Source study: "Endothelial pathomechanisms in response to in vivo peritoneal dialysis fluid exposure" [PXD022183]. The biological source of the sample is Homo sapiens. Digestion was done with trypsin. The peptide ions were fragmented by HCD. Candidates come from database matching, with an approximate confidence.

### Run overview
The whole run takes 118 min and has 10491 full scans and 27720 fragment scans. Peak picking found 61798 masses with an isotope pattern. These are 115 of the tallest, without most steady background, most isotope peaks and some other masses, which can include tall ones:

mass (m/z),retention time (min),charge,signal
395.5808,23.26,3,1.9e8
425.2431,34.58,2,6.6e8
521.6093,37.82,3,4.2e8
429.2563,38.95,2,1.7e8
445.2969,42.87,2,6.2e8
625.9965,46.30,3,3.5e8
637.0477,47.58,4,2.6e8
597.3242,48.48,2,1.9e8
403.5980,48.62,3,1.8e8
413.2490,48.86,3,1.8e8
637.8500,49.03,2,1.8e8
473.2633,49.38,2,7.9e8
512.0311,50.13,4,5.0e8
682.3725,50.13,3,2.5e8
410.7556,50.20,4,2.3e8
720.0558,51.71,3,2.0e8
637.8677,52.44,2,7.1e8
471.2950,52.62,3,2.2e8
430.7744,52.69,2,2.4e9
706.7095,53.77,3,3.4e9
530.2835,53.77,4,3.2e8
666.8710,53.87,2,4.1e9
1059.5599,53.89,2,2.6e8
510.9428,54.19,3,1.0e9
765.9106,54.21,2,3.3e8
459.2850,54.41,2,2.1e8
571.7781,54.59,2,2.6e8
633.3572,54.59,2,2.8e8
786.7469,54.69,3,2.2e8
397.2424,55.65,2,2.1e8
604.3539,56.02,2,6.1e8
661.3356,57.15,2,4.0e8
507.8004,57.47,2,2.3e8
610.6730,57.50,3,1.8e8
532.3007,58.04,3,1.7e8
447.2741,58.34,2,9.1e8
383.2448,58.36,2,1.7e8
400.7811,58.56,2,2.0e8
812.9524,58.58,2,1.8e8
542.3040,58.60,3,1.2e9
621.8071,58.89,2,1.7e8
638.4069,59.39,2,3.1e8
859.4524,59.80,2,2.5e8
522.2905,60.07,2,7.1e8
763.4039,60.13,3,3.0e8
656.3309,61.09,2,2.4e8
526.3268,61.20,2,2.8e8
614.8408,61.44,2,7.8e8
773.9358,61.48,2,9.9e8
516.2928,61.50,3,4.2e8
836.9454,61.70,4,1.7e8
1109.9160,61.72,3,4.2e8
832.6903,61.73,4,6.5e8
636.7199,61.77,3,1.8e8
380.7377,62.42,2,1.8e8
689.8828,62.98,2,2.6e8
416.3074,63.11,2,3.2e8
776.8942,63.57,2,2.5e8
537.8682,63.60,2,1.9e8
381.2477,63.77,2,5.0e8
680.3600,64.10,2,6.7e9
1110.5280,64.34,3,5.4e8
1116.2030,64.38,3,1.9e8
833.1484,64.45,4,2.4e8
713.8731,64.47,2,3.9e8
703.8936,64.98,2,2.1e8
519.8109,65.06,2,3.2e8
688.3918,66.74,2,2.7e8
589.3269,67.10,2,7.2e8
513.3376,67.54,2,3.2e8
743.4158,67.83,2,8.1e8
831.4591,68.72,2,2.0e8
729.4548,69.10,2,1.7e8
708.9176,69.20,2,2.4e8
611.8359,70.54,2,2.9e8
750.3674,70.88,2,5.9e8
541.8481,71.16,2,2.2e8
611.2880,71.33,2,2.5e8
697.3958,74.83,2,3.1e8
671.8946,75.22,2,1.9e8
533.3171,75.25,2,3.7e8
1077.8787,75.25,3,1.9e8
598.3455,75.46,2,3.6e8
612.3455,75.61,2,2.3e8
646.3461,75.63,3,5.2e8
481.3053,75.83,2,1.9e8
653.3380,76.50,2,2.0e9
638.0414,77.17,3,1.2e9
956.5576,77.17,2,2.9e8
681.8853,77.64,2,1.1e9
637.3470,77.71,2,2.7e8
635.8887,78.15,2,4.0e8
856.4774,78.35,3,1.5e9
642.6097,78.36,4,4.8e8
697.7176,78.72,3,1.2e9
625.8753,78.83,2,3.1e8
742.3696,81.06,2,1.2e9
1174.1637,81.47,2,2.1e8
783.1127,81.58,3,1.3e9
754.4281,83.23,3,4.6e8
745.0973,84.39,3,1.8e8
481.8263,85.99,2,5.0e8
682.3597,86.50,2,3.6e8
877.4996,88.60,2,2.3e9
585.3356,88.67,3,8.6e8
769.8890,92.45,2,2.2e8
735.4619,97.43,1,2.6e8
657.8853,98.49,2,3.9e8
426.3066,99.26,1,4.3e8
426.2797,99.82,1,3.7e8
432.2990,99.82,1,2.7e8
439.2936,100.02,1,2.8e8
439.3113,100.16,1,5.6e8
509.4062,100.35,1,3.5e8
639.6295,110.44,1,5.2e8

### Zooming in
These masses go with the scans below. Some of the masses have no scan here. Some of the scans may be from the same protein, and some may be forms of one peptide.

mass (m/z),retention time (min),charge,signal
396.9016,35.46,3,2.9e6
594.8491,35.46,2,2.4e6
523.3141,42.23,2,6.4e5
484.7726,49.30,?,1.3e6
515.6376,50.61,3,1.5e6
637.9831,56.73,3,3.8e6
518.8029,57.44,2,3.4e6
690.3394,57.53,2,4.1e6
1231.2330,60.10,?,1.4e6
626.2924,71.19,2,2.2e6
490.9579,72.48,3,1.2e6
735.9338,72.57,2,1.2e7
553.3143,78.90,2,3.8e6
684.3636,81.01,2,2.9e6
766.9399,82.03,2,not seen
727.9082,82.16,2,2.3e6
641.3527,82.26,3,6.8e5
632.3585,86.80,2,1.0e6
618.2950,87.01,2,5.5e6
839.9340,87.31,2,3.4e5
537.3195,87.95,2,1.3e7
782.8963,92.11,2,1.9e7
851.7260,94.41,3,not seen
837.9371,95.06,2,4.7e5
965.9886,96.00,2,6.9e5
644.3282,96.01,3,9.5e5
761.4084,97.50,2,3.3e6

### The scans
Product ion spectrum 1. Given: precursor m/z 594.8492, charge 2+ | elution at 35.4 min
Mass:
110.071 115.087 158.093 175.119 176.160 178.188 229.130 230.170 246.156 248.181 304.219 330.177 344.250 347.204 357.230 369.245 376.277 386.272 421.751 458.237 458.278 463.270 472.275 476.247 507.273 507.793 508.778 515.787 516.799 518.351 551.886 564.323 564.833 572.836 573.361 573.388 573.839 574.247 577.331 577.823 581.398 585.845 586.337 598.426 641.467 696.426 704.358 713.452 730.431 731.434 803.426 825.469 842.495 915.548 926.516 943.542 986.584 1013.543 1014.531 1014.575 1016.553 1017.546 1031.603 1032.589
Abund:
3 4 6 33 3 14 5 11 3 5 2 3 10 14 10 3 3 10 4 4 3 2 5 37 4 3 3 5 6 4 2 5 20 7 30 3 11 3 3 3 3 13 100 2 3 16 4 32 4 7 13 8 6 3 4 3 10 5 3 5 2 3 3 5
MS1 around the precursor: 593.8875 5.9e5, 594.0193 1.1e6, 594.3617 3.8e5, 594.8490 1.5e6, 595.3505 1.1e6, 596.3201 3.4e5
Peaks accounted for: 158.093 = y1-NH3, 175.119 = y1, 229.130 = y2-NH3, 230.170 = cleaved tag, 246.156 = y2, 330.177 = y3-NH3, 347.204 = y3, 357.230 = b4++, 386.272 = b1, 421.751 = b5++, 458.237 = y4-H2O, 463.270 = b6-H2O++, 472.275 = b6++, 476.247 = y4, 507.793 = b7++, 574.247 = y5-NH3, 581.398 = b3-NH3, 585.845 = p-H2O++, 586.337 = p-NH3++, 598.426 = b3, 696.426 = b4-NH3, 704.358 = y6, 713.452 = b4, 803.426 = y7, 825.469 = b5-NH3, 842.495 = b5, 915.548 = a6, 926.516 = b6-NH3, 943.542 = b6, 986.584 = a7, 1014.575 = b7
Call: [+229.1629]-RVLDETAR [99%]

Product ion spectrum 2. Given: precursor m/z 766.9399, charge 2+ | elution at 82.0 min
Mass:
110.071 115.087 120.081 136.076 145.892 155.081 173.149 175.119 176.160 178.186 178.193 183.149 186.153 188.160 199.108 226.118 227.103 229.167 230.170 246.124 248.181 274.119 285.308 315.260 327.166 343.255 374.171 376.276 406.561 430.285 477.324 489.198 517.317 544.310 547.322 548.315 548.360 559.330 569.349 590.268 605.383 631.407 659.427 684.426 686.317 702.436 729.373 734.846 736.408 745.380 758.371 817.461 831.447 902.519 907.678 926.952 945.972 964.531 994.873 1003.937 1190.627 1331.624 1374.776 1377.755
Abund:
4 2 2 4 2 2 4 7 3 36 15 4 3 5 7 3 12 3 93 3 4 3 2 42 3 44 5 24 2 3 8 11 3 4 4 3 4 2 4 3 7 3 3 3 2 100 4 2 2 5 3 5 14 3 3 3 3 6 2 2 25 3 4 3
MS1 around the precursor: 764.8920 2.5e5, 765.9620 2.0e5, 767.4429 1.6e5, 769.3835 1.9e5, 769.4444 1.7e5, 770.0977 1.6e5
Peaks accounted for: 120.081 = immonium F, 155.081 = int PG, 199.108 = int PE-CO, 226.118 = int PGA, 227.103 = int PE, 230.170 = cleaved tag, 315.260 = a1, 327.166 = int PGAT, 343.255 = b1, 374.171 = int PEF, 376.276 = y1, 477.324 = y2, 489.198 = int PEFD, 548.360 = y3, 569.349 = b3, 605.383 = y4, 684.426 = y5-H2O, 702.436 = y5, 817.461 = y6, 831.447 = b5, 964.531 = y7, 1190.627 = y9
Call: [+229.1629]-IPEFDPGATK[+229.1629] [99%]

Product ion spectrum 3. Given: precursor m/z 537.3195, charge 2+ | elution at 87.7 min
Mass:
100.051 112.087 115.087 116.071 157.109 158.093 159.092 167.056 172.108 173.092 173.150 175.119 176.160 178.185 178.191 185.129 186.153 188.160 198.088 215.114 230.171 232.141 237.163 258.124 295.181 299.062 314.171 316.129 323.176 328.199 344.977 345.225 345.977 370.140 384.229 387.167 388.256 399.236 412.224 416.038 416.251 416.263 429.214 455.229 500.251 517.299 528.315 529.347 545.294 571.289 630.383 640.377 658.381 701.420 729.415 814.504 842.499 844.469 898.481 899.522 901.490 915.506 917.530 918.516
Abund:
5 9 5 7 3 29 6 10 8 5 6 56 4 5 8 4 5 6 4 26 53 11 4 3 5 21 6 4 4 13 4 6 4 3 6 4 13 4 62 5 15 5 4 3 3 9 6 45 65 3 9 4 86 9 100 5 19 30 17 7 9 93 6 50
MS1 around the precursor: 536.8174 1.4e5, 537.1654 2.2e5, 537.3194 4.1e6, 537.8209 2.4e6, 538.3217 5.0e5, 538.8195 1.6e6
Peaks accounted for: 112.087 = immonium R-NH3, 157.109 = y1-H2O, 158.093 = y1-NH3, 159.092 = immonium W, 175.119 = y1, 185.129 = int LA, 215.114 = y2-NH3, 230.171 = cleaved tag, 232.141 = y2, 314.171 = int ELA, 328.199 = y3-NH3, 345.225 = y3, 388.256 = a1, 399.236 = y4-NH3, 416.251 = b1, 416.263 = y4, 517.299 = a2, 528.315 = p-H2O++, 529.347 = y5, 545.294 = b2, 630.383 = a3, 658.381 = b3, 701.420 = a4, 729.415 = b4, 814.504 = a5, 842.499 = b5, 899.522 = b6
Call: [+229.1629]-WELALGR [99%]

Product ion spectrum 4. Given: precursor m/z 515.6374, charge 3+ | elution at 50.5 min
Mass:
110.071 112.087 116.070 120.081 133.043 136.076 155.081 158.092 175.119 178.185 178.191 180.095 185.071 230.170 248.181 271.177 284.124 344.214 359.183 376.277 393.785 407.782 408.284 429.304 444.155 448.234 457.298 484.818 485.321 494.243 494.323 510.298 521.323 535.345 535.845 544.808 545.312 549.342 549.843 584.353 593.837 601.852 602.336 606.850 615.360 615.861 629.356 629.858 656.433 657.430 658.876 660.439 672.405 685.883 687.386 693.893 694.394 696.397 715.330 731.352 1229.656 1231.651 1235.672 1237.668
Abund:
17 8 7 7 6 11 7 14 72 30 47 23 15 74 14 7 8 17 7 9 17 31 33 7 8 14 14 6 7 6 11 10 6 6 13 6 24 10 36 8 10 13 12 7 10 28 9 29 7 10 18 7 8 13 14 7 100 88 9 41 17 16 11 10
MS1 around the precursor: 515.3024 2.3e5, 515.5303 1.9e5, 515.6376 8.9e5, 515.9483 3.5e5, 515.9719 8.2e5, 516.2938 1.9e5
Peaks accounted for: 112.087 = immonium R-NH3, 133.043 = immonium C(cam), 158.092 = y1-NH3, 175.119 = y1, 230.170 = cleaved tag, 271.177 = y2-NH3, 284.124 = int PGE, 344.214 = b1, 407.782 = b3++, 429.304 = a2, 444.155 = int PGEC[+57.0215], 448.234 = y3, 457.298 = b2, 484.818 = b5++, 485.321 = b5++ 13C, 544.808 = y7++, 549.342 = b6++, 629.356 = b7++, 731.352 = y6
Call: [+229.1629]-NLK[+229.1629]PGEC[+57.0215]LR [99%]

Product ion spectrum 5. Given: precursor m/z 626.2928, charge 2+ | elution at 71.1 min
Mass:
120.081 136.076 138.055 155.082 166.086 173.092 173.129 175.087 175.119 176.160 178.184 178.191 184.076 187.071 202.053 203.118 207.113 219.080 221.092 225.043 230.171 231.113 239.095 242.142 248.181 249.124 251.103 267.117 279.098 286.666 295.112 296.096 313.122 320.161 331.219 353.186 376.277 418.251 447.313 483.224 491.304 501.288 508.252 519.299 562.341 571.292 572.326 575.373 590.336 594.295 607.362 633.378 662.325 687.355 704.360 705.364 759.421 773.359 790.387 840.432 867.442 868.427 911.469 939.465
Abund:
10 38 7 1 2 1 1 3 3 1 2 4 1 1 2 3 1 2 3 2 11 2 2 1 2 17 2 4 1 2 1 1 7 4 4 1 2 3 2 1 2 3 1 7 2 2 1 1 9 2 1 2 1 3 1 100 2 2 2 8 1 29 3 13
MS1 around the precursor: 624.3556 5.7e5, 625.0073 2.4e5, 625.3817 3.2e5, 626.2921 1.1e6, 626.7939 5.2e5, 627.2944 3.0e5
Peaks accounted for: 120.081 = immonium F, 136.076 = immonium Y, 155.082 = int TA-H2O, 166.086 = y1, 173.092 = int TA, 187.071 = int AD, 219.080 = int AM[+15.9949], 230.171 = cleaved tag, 249.124 = y2-CH4SO, 251.103 = int DY-CO, 279.098 = int DY, 295.112 = y2-H2O, 313.122 = y2, 320.161 = y3-CH4SO, 331.219 = b1, 418.251 = b2, 483.224 = y4-CH4SO, 491.304 = a3, 501.288 = b3-H2O, 519.299 = b3, 562.341 = a4, 572.326 = b4-H2O, 590.336 = b4, 594.295 = p-CH4SO++, 687.355 = b5-H2O, 705.364 = b5, 840.432 = a6, 868.427 = b6, 911.469 = a7, 939.465 = b7
Call: [+229.1629]-TSTADYAM[+15.9949]F [99%]

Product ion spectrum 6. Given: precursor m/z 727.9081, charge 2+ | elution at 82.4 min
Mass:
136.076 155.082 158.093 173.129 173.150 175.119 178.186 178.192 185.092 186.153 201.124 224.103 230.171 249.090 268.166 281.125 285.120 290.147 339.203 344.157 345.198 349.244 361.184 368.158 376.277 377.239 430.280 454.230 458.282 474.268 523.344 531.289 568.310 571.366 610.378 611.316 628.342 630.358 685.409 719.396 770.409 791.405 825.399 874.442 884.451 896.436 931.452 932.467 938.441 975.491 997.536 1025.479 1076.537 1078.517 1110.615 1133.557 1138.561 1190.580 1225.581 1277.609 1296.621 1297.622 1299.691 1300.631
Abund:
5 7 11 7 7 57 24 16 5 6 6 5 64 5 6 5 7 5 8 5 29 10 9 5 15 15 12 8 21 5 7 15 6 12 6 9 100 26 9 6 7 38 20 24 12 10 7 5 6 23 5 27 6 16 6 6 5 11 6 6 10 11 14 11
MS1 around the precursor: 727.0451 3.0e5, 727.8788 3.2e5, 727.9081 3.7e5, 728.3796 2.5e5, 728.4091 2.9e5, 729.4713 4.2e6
Peaks accounted for: 230.171 = cleaved tag, 345.198 = b1, 376.277 = y1, 458.282 = b2, 523.344 = y2, 571.366 = b3, 610.378 = y3, 685.409 = b4, 719.396 = p-NH3++, 770.409 = y4, 884.451 = y5, 932.467 = b6, 997.536 = y6, 1110.615 = y7
Call: [+229.1629]-DLLNC[+57.0215]SFK[+229.1629] [99%]

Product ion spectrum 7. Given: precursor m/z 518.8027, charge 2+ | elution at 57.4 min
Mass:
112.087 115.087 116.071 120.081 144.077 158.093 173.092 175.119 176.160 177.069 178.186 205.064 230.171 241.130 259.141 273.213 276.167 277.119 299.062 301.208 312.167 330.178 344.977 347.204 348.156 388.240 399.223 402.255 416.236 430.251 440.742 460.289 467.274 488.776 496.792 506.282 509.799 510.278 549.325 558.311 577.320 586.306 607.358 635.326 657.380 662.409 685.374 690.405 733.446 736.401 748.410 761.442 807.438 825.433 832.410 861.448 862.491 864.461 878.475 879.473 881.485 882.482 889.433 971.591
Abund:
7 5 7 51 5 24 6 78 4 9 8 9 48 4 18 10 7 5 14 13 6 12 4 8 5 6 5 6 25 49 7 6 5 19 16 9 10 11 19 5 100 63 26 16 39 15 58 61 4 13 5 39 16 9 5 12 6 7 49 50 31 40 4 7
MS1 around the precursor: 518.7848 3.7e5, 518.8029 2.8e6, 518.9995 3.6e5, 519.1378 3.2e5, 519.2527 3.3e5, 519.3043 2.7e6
Peaks accounted for: 112.087 = immonium R-NH3, 120.081 = immonium F, 158.093 = y1-NH3, 173.092 = int AT, 175.119 = y1, 230.171 = cleaved tag, 259.141 = y2-NH3, 273.213 = a1, 276.167 = y2, 277.119 = int EF, 301.208 = b1, 330.178 = y3-NH3, 347.204 = y3, 402.255 = a2, 430.251 = b2, 460.289 = y4, 509.799 = p-H2O++, 549.325 = a3, 577.320 = b3, 607.358 = y5, 662.409 = a4, 690.405 = b4, 733.446 = a5, 736.401 = y6, 761.442 = b5, 862.491 = b6
Call: [+229.1629]-AEFIATR [99%]

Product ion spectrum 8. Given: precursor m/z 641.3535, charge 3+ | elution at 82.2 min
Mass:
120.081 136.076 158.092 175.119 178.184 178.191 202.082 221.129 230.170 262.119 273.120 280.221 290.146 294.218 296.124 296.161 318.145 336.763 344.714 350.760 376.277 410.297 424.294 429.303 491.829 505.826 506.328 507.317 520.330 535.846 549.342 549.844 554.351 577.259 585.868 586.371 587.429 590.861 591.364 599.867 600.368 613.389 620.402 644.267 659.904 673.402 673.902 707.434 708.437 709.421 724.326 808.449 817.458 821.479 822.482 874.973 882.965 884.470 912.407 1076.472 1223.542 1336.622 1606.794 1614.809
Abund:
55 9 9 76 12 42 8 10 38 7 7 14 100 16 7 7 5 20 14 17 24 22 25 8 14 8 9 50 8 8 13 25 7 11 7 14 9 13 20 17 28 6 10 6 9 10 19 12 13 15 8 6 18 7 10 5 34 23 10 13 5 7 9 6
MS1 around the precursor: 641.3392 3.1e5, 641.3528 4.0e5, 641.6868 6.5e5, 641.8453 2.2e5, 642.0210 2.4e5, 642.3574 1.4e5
Peaks accounted for: 120.081 = immonium F, 136.076 = immonium Y, 158.092 = y1-NH3, 175.119 = y1, 230.170 = cleaved tag, 273.120 = y2-NH3, 290.146 = y2, 294.218 = b1++, 350.760 = b2++, 424.294 = b3++, 505.826 = b4++, 506.328 = b4++ 13C, 549.342 = b5++, 577.259 = y5, 587.429 = b1, 590.861 = b6-H2O++, 599.867 = b6++, 673.402 = b7++, 724.326 = y6, 808.449 = b10-NH3++, 912.407 = y8
Call: [+229.1629]-K[+229.1629]LFYSTFATDDR [99%]

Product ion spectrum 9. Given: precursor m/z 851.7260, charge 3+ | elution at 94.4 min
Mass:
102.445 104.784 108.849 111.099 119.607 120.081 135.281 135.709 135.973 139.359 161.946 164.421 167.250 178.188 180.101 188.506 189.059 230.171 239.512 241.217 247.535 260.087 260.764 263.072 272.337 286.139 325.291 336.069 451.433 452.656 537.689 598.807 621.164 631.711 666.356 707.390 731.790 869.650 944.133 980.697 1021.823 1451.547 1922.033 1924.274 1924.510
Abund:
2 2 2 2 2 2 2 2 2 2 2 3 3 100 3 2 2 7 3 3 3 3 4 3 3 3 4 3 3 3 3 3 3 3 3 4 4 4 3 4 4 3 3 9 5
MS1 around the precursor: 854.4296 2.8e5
Peaks accounted for: none
Call: unknown

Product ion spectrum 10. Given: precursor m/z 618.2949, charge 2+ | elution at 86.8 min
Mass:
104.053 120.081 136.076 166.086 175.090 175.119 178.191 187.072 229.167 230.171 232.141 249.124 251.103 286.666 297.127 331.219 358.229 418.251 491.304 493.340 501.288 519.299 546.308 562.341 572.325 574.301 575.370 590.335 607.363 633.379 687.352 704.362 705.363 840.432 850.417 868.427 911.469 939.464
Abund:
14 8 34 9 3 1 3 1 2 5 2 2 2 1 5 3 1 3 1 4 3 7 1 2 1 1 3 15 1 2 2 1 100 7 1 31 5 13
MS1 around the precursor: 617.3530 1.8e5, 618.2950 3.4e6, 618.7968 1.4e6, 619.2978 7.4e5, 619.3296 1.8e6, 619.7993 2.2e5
Compared with scan 5, the neutral mass is about 16.00 Da lighter. The peaks in common include that scan's b1, b2, b3, b4, b5, b6, b7 and y1. Moved by the same mass: scan 5's y2 to 297.127.
Peaks accounted for: 104.053 = immonium M, 120.081 = immonium F, 136.076 = immonium Y, 166.086 = y1, 187.072 = int AD, 230.171 = cleaved tag, 297.127 = y2, 331.219 = b1, 418.251 = b2, 491.304 = a3, 501.288 = b3-H2O, 519.299 = b3, 562.341 = a4, 572.325 = b4-H2O, 590.335 = b4, 687.352 = b5-H2O, 705.363 = b5, 840.432 = a6, 850.417 = b6-H2O, 868.427 = b6, 911.469 = a7, 939.464 = b7
Call: [+229.1629]-TSTADYAMF [99%]

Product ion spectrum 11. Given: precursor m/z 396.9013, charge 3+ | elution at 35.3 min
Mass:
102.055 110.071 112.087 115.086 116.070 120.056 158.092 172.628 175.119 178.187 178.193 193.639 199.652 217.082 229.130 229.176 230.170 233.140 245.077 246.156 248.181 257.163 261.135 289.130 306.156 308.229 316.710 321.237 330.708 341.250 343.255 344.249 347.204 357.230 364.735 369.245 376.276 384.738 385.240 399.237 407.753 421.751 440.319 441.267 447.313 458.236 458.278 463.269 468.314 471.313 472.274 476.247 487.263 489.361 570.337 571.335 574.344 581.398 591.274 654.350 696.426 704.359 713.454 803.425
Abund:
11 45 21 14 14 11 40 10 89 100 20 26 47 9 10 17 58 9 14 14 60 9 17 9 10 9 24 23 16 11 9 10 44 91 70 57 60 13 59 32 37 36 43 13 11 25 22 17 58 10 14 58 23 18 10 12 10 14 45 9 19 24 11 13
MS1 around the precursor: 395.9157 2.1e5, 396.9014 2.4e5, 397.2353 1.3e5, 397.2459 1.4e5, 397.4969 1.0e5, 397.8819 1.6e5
The same neutral mass as scan 1, at another charge and at about the same time. Shared peaks include scan 1's b5++, b6++, y1, y2, y3, y4, y6 and y7.
Peaks accounted for: 102.055 = immonium E, 112.087 = immonium R-NH3, 158.092 = y1-NH3, 175.119 = y1, 193.639 = b1++, 229.130 = y2-NH3, 230.170 = cleaved tag, 246.156 = y2, 347.204 = y3, 357.230 = b4++, 421.751 = b5++, 458.236 = y4-H2O, 463.269 = b6-H2O++, 468.314 = b2-NH3, 472.274 = b6++, 476.247 = y4, 581.398 = b3-NH3, 591.274 = y5, 696.426 = b4-NH3, 704.359 = y6, 713.454 = b4, 803.425 = y7
Call: [+229.1629]-RVLDETAR [99%]

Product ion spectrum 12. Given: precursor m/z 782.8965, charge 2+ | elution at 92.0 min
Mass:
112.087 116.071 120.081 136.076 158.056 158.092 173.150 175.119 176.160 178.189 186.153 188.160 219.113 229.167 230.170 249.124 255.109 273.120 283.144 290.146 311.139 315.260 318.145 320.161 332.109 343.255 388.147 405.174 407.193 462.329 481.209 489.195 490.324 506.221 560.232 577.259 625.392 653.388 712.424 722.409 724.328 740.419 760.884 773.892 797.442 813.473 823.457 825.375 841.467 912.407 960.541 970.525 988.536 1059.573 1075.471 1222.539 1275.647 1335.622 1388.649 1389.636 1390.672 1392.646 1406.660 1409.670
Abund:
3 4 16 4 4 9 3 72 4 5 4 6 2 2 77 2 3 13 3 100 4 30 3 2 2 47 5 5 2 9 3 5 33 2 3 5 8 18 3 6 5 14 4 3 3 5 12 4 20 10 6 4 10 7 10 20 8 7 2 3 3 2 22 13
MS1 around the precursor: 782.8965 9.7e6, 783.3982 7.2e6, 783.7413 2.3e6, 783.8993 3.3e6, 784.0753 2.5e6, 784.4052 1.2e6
Relative to scan 8, this peptide measures about 357.26 Da lighter. The peaks in common include that scan's y1, y2, y5, y6 and y8.
Peaks accounted for: 112.087 = immonium R-NH3, 120.081 = immonium F, 136.076 = immonium Y, 158.092 = y1-NH3, 175.119 = y1, 219.113 = int FA, 230.170 = cleaved tag, 249.124 = int TF, 273.120 = y2-NH3, 283.144 = int FY-CO, 290.146 = y2, 311.139 = int FY, 315.260 = a1, 320.161 = int TFA, 332.109 = int TDD, 343.255 = b1, 388.147 = y3-NH3, 405.174 = y3, 407.193 = int STFA, 462.329 = a2, 489.195 = y4-NH3, 490.324 = b2, 506.221 = y4, 560.232 = y5-NH3, 577.259 = y5, 625.392 = a3, 653.388 = b3, 712.424 = a4, 722.409 = b4-H2O, 724.328 = y6, 740.419 = b4, 773.892 = p-H2O++, 813.473 = a5, 823.457 = b5-H2O, 825.375 = y7, 841.467 = b5, 912.407 = y8, 960.541 = a6, 970.525 = b6-H2O, 988.536 = b6, 1059.573 = b7, 1075.471 = y9, 1222.539 = y10, 1275.647 = b9, 1390.672 = b10
Call: [+229.1629]-LFYSTFATDDR [99%]

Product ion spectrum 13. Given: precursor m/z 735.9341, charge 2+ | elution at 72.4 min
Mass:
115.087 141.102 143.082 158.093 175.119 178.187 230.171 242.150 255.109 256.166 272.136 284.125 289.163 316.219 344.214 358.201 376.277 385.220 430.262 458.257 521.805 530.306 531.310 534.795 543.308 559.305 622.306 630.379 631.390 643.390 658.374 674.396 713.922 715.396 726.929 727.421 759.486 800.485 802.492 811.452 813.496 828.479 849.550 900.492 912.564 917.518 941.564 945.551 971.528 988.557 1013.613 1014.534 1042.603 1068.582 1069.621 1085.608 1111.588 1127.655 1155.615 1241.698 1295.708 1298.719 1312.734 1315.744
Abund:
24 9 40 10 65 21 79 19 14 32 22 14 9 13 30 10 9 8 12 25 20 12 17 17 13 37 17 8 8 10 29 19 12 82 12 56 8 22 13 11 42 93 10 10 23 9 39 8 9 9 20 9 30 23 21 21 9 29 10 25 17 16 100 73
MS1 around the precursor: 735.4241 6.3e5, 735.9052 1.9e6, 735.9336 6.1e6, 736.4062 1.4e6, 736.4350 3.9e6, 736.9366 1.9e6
Peaks accounted for: 158.093 = y1-NH3, 175.119 = y1, 230.171 = cleaved tag, 242.150 = int IQ, 272.136 = y2-NH3, 289.163 = y2, 316.219 = a1, 344.214 = b1, 385.220 = y3-NH3, 430.262 = a2, 458.257 = b2, 530.306 = y4, 531.310 = a3, 559.305 = b3, 630.379 = a4, 643.390 = y5, 658.374 = b4, 715.396 = b5, 726.929 = p-H2O++, 727.421 = p-NH3++, 800.485 = a6, 811.452 = b6-NH3, 813.496 = y7, 828.479 = b6, 912.564 = y8, 941.564 = b7, 1013.613 = y9, 1069.621 = b8, 1127.655 = y10
Call: [+229.1629]-NNTVGLIQLNR [99%]

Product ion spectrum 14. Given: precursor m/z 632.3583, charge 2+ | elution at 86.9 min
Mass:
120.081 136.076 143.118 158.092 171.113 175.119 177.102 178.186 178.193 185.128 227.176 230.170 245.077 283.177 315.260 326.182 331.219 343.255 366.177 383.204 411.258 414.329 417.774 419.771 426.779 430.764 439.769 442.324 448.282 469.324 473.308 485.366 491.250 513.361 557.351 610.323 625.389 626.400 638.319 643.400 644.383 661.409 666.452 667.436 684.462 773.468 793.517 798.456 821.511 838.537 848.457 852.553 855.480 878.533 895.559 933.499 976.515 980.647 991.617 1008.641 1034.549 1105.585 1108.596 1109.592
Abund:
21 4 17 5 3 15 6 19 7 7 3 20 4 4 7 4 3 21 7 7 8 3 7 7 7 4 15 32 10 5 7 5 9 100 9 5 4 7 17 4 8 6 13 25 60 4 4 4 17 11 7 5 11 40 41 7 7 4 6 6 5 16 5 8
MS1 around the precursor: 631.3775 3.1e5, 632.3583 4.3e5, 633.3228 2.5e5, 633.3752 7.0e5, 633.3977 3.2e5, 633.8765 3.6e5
Peaks accounted for: 120.081 = immonium F, 158.092 = y1-NH3, 175.119 = y1, 230.170 = cleaved tag, 331.219 = b1, 491.250 = b2, 610.323 = a3, 626.400 = y6, 638.319 = b3, 773.468 = y7, 848.457 = b5, 933.499 = y8, 976.515 = b7
Call: [+229.1629]-TC[+57.0215]FPLAGLR [90%]

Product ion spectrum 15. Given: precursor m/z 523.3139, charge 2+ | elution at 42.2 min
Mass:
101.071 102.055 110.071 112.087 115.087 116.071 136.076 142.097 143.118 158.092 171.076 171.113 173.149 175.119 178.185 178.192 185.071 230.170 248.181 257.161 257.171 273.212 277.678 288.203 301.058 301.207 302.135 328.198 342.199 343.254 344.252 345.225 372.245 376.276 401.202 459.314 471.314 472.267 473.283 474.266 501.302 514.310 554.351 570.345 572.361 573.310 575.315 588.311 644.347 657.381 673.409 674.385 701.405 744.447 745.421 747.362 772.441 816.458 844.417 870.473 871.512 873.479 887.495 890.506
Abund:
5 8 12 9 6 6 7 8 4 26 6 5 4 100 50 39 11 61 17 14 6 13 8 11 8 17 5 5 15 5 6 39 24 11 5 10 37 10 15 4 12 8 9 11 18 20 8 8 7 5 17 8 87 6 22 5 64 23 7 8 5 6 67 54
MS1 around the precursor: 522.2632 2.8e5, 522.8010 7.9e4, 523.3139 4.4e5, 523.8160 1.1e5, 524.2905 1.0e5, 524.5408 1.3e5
Peaks accounted for: 102.055 = immonium E, 112.087 = immonium R-NH3, 143.118 = int AV-CO, 158.092 = y1-NH3, 171.113 = int AV, 175.119 = y1, 230.170 = cleaved tag, 257.161 = y2-NH3, 273.212 = a1, 301.207 = b1, 302.135 = int TEA, 328.198 = y3-NH3, 344.252 = a2, 345.225 = y3, 372.245 = b2, 401.202 = int AVTE, 471.314 = b3, 474.266 = y4, 514.310 = p-H2O++, 554.351 = b4-H2O, 572.361 = b4, 575.315 = y5, 673.409 = a5, 674.385 = y6, 701.405 = b5, 744.447 = a6, 745.421 = y7, 772.441 = b6, 871.512 = b7
Call: [+229.1629]-AAVTEAVR [99%]

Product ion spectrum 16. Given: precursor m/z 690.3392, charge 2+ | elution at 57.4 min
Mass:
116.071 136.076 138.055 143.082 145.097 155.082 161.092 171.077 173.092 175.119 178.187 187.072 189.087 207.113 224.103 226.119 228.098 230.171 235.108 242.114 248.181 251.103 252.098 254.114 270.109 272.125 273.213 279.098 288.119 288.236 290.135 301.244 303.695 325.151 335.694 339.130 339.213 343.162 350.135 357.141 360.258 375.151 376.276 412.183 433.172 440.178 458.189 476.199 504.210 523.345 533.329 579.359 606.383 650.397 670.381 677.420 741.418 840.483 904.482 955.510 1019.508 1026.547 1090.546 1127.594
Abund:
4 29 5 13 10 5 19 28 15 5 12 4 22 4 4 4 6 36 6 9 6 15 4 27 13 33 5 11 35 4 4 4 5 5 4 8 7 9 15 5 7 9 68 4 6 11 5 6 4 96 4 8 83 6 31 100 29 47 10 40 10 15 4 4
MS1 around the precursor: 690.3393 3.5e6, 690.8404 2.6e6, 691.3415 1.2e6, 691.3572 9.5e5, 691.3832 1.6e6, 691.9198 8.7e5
Peaks accounted for: 136.076 = immonium Y, 161.092 = a2, 171.077 = b2-H2O, 189.087 = b2, 230.171 = cleaved tag, 270.109 = int TAD-H2O, 272.125 = b3-H2O, 288.119 = int TAD, 290.135 = b3, 343.162 = b4-H2O, 350.135 = int ADY, 375.151 = int STAD, 376.276 = y1, 458.189 = b5-H2O, 476.199 = b5, 523.345 = y2, 606.383 = y3-CH4SO, 670.381 = y3, 677.420 = y4-CH4SO, 741.418 = y4, 840.483 = y5-CH4SO, 904.482 = y5, 955.510 = y6-CH4SO, 1019.508 = y6, 1026.547 = y7-CH4SO, 1090.546 = y7, 1127.594 = y8-CH4SO
Call: TSTADYAM[+15.9949]FK[+229.1629] [99%]

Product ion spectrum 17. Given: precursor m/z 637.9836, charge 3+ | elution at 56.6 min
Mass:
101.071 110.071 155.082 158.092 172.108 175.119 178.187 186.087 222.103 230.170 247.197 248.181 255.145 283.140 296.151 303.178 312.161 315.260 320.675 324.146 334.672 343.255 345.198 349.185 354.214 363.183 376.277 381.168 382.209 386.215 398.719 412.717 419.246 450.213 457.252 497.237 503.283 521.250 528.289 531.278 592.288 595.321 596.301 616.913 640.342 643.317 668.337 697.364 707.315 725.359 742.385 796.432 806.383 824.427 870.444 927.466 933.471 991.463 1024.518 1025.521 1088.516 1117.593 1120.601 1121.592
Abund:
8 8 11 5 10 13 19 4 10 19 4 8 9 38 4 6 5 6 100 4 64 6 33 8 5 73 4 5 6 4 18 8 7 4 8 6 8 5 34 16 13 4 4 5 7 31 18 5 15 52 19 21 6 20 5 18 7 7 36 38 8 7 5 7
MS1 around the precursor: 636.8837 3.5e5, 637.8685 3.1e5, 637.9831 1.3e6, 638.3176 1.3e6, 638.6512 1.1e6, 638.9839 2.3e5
Peaks accounted for: 101.071 = immonium Q, 110.071 = immonium H, 155.082 = int PG, 158.092 = y1-NH3, 175.119 = y1, 186.087 = int GQ, 230.170 = cleaved tag, 283.140 = int PGQ, 296.151 = int WH-CO, 303.178 = y3, 324.146 = int WH, 334.672 = b3++, 345.198 = b1, 363.183 = b4++, 381.168 = int WHG, 382.209 = int VPGQ, 386.215 = y4-CH4SO, 412.717 = b5++, 450.213 = y4, 457.252 = y5-CH4SO, 497.237 = int PGQVD, 503.283 = a2, 521.250 = y5, 528.289 = y6-CH4SO, 531.278 = b2, 592.288 = y6, 640.342 = a3, 643.317 = y7-CH4SO, 668.337 = b3, 697.364 = a4, 707.315 = y7, 725.359 = b4, 742.385 = y8-CH4SO, 796.432 = a5, 806.383 = y8, 824.427 = b5, 870.444 = y9-CH4SO, 927.466 = y10-CH4SO, 991.463 = y10, 1024.518 = y11-CH4SO, 1025.521 = y11-CH4SO 13C, 1088.516 = y11
Call: [+229.1629]-DWHGVPGQVDAAM[+15.9949]AGR [99%]

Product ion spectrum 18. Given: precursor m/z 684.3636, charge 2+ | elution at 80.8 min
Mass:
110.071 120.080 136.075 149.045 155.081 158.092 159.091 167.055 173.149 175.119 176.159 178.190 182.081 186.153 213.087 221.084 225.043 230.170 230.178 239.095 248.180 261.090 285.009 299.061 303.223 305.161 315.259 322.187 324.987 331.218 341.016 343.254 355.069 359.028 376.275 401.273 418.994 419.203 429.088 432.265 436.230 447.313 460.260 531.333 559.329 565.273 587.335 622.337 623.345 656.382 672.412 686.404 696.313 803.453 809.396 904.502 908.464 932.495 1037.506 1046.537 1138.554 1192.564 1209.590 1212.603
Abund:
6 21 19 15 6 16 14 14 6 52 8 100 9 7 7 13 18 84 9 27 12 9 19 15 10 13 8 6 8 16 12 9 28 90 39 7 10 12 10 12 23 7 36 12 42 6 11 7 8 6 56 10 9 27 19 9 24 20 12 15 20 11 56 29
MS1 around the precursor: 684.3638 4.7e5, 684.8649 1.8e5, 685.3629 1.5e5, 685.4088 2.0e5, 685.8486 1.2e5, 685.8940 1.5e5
Peaks accounted for: 120.080 = immonium F, 158.092 = y1-NH3, 175.119 = y1, 230.170 = cleaved tag, 303.223 = a1, 305.161 = y2-NH3, 322.187 = y2, 331.218 = b1, 419.203 = y3-NH3, 432.265 = a2, 436.230 = y3, 460.260 = b2, 531.333 = a3, 559.329 = b3, 565.273 = y4, 672.412 = b4, 696.313 = y5, 803.453 = b5, 809.396 = y6, 904.502 = a6, 908.464 = y7, 932.495 = b6, 1037.506 = y8, 1046.537 = b7
Call: [+229.1629]-TEVLMENFR [99%]

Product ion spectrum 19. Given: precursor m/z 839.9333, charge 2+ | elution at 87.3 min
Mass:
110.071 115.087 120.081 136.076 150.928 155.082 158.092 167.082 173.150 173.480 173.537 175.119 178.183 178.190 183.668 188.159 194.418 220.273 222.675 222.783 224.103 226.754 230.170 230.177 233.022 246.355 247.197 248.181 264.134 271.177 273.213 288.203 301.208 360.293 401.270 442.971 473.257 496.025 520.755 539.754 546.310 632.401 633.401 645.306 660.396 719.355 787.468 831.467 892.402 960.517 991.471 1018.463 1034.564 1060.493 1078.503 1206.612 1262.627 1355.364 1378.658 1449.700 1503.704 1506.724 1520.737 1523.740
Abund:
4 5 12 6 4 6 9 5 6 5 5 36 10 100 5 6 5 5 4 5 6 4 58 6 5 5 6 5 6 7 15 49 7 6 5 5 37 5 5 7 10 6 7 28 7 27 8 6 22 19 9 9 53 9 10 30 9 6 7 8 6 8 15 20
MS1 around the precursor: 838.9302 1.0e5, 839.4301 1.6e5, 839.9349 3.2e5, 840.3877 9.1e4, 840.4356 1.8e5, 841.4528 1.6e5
Peaks accounted for: 158.092 = y1-NH3, 175.119 = y1, 230.170 = cleaved tag, 271.177 = y2-NH3, 273.213 = a1, 288.203 = y2, 301.208 = b1, 473.257 = b3, 645.306 = b5, 787.468 = y7, 892.402 = b7, 960.517 = y8-NH3, 991.471 = b8, 1034.564 = y9, 1060.493 = b9-H2O, 1078.503 = b9, 1206.612 = y11, 1262.627 = b11, 1378.658 = y13
Call: [+229.1629]-AGDGDGW[+3.9949]VSLAELR [90%]

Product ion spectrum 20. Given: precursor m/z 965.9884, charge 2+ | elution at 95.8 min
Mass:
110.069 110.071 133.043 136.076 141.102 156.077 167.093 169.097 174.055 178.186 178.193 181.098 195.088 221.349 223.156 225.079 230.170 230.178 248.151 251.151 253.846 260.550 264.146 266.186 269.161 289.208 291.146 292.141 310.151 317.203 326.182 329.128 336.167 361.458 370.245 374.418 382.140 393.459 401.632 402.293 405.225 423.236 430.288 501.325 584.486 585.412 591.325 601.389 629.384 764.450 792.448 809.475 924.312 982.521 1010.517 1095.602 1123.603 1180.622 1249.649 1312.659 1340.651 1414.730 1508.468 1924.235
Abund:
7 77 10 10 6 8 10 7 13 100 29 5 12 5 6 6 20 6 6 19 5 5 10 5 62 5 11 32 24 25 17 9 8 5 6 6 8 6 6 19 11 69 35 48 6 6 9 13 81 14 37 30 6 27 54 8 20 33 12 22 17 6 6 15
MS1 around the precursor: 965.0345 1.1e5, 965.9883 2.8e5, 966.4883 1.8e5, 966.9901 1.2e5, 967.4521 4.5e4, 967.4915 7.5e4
Peaks accounted for: 110.071 = immonium H, 133.043 = immonium C(cam), 136.076 = immonium Y, 141.102 = int PA-CO, 167.093 = int GH-CO, 169.097 = int PA, 195.088 = int GH, 230.170 = cleaved tag, 251.151 = y2-H2O, 269.161 = y2, 289.208 = a1, 292.141 = int PGH, 317.203 = b1, 326.182 = y3, 329.128 = int C[+57.0215]PA, 382.140 = int YW[+31.9898], 402.293 = a2, 405.225 = y4-H2O, 423.236 = y4, 430.288 = b2, 501.325 = b3, 591.325 = y6, 601.389 = a4, 629.384 = b4, 764.450 = a5, 792.448 = b5, 982.521 = a6, 1010.517 = b6, 1095.602 = a7, 1123.603 = b7, 1180.622 = b8, 1312.659 = a9, 1340.651 = b9
Call: [+229.1629]-SIAQYW[+31.9898]LGC[+57.0215]PAPGHL [90%]

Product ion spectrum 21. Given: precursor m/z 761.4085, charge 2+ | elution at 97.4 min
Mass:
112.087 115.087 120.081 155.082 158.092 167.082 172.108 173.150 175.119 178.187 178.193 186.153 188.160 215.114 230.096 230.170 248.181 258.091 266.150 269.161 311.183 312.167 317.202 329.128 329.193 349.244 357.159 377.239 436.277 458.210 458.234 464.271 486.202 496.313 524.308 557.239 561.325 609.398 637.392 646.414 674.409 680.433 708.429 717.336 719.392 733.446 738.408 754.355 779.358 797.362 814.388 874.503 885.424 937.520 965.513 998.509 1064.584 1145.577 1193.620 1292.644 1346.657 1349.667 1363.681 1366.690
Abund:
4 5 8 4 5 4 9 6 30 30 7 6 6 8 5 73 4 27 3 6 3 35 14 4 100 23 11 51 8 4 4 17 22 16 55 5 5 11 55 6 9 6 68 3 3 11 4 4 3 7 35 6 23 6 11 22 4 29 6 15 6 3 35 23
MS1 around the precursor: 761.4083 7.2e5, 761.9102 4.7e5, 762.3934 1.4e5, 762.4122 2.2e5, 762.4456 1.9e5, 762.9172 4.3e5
Peaks accounted for: 112.087 = immonium R-NH3, 120.081 = immonium F, 155.082 = int PG, 158.092 = y1-NH3, 175.119 = y1, 215.114 = y2-NH3, 230.096 = int PC[+57.0215]-CO, 230.170 = cleaved tag, 258.091 = int PC[+57.0215], 311.183 = y3-H2O, 312.167 = y3-NH3, 329.128 = int APC[+57.0215], 329.193 = y3, 349.244 = a1, 357.159 = int PC[+57.0215]V, 377.239 = b1, 458.234 = y4, 486.202 = int PC[+57.0215]VE, 496.313 = a2, 524.308 = b2, 609.398 = a3, 637.392 = b3, 680.433 = a4, 708.429 = b4, 717.336 = y6, 797.362 = y7-NH3, 814.388 = y7, 885.424 = y8, 937.520 = a6, 965.513 = b6, 998.509 = y9, 1064.584 = b7, 1145.577 = y10, 1193.620 = b8
Call: [+229.1629]-FFLAPC[+57.0215]VEPGR [99%]

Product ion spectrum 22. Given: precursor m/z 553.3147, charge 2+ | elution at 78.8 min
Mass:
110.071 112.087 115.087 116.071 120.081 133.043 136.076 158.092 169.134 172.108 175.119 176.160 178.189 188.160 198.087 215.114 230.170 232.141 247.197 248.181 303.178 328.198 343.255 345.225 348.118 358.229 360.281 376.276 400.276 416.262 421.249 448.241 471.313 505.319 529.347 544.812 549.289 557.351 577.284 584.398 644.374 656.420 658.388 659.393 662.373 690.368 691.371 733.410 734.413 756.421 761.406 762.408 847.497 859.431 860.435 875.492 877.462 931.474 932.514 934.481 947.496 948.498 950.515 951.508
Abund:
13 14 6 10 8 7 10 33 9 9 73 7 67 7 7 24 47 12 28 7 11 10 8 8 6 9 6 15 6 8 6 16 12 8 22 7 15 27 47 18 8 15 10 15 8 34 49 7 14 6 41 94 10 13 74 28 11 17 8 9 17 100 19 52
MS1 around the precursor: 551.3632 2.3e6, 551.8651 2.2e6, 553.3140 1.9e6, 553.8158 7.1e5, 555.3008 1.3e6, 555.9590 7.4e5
Relative to scan 3, the neutral mass is about 31.99 Da heavier. Shared peaks include scan 3's y1, y2, y3, y4 and y5. Shifted by that mass: scan 3's b1 to 448.241, b2 to 577.284, b3 to 690.368, b4 to 761.406.
Peaks accounted for: 112.087 = immonium R-NH3, 158.092 = y1-NH3, 175.119 = y1, 215.114 = y2-NH3, 230.170 = cleaved tag, 232.141 = y2, 328.198 = y3-NH3, 345.225 = y3, 416.262 = y4, 448.241 = b1, 529.347 = y5, 549.289 = a2, 577.284 = b2, 658.388 = y6, 662.373 = a3, 690.368 = b3, 733.410 = a4, 761.406 = b4
Call: [+229.1629]-W[+31.9898]ELALGR [90%]

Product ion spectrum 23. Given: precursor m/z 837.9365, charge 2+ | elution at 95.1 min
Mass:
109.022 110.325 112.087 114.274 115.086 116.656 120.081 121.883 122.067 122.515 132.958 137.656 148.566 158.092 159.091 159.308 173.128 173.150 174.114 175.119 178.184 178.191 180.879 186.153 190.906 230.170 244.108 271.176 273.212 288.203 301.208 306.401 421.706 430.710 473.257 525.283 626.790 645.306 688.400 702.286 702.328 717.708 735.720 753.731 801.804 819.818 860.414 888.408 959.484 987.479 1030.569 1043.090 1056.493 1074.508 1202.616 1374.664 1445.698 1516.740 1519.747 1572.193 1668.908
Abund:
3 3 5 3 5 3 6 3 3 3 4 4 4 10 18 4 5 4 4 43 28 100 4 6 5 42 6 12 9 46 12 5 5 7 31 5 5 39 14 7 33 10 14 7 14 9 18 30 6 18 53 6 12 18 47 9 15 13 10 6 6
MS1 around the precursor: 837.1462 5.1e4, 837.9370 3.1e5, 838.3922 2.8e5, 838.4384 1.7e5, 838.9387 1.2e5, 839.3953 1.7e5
Against scan 19, the neutral mass is about 3.99 Da lighter. The peaks in common include scan 19's b1, b3, b5, y1 and y2. Moved by the same mass: scan 19's b7 to 888.408, b8 to 987.479, b9 to 1074.508, y9 to 1030.569, y11 to 1202.616.
Peaks accounted for: 112.087 = immonium R-NH3, 158.092 = y1-NH3, 159.091 = immonium W, 175.119 = y1, 230.170 = cleaved tag, 244.108 = int GW, 271.176 = y2-NH3, 273.212 = a1, 288.203 = y2, 301.208 = b1, 473.257 = b3, 645.306 = b5, 688.400 = y6, 702.328 = b6, 860.414 = a7, 888.408 = b7, 959.484 = a8, 987.479 = b8, 1030.569 = y9, 1056.493 = b9-H2O, 1074.508 = b9, 1202.616 = y11, 1374.664 = y13
Call: [+229.1629]-AGDGDGWVSLAELR [99%]

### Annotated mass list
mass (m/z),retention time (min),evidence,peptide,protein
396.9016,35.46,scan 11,[+229.1629]-RVLDETAR,LMNB2
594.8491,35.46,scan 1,[+229.1629]-RVLDETAR,LMNB2
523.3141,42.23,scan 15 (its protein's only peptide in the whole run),[+229.1629]-AAVTEAVR,SARS2 (rests on one peptide)
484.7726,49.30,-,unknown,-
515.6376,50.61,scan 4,[+229.1629]-NLK[+229.1629]PGEC[+57.0215]LR,LGALS1
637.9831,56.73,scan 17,[+229.1629]-DWHGVPGQVDAAM[+15.9949]AGR,VTN
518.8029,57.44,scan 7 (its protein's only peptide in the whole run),[+229.1629]-AEFIATR,VPS35L (rests on one peptide)
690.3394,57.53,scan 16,TSTADYAM[+15.9949]FK[+229.1629],FGG
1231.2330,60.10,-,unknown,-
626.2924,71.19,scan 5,[+229.1629]-TSTADYAM[+15.9949]F,FGG
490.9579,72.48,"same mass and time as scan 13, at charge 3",[+229.1629]-NNTVGLIQLNR,ECHS1
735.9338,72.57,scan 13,[+229.1629]-NNTVGLIQLNR,ECHS1
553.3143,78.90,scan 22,[+229.1629]-W[+31.9898]ELALGR,APOE
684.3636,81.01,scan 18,[+229.1629]-TEVLMENFR,RUVBL1
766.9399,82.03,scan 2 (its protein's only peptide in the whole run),[+229.1629]-IPEFDPGATK[+229.1629],RCOR3 (rests on one peptide)
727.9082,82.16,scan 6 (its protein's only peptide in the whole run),[+229.1629]-DLLNC[+57.0215]SFK[+229.1629],NAMPT (rests on one peptide)
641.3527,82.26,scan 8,[+229.1629]-K[+229.1629]LFYSTFATDDR,ECHS1
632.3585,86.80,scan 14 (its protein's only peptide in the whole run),[+229.1629]-TC[+57.0215]FPLAGLR,ARHGEF17 (rests on one peptide)
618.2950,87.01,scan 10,[+229.1629]-TSTADYAMF,FGG
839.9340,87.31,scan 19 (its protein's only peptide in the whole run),[+229.1629]-AGDGDGW[+3.9949]VSLAELR,RCN3 (rests on one peptide)
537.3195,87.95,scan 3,[+229.1629]-WELALGR,APOE
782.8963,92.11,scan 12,[+229.1629]-LFYSTFATDDR,ECHS1
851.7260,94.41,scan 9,unknown,-
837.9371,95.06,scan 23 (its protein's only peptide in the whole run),[+229.1629]-AGDGDGWVSLAELR,RCN3 (rests on one peptide)
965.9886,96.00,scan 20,[+229.1629]-SIAQYW[+31.9898]LGC[+57.0215]PAPGHL,VTN
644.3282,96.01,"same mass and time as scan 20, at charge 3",[+229.1629]-SIAQYW[+31.9898]LGC[+57.0215]PAPGHL,VTN
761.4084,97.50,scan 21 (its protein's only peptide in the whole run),[+229.1629]-FFLAPC[+57.0215]VEPGR,NLRX1 (rests on one peptide)

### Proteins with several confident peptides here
- Scans 5, 10 and 16: 2 peptides of Fibrinogen gamma chain (FGG, P02679). These scans cover residues 283-292 of its 453 residues.
- Scans 8, 12 and 13: 3 peptides of Enoyl-CoA hydratase, mitochondrial (ECHS1, P30084). These scans cover residues 44-54 and 261-272 of its 290 residues.
- Scans 17 and 20: 2 peptides of Vitronectin (VTN, P04004). These scans cover residues 338-353 and 464-478 of its 478 residues.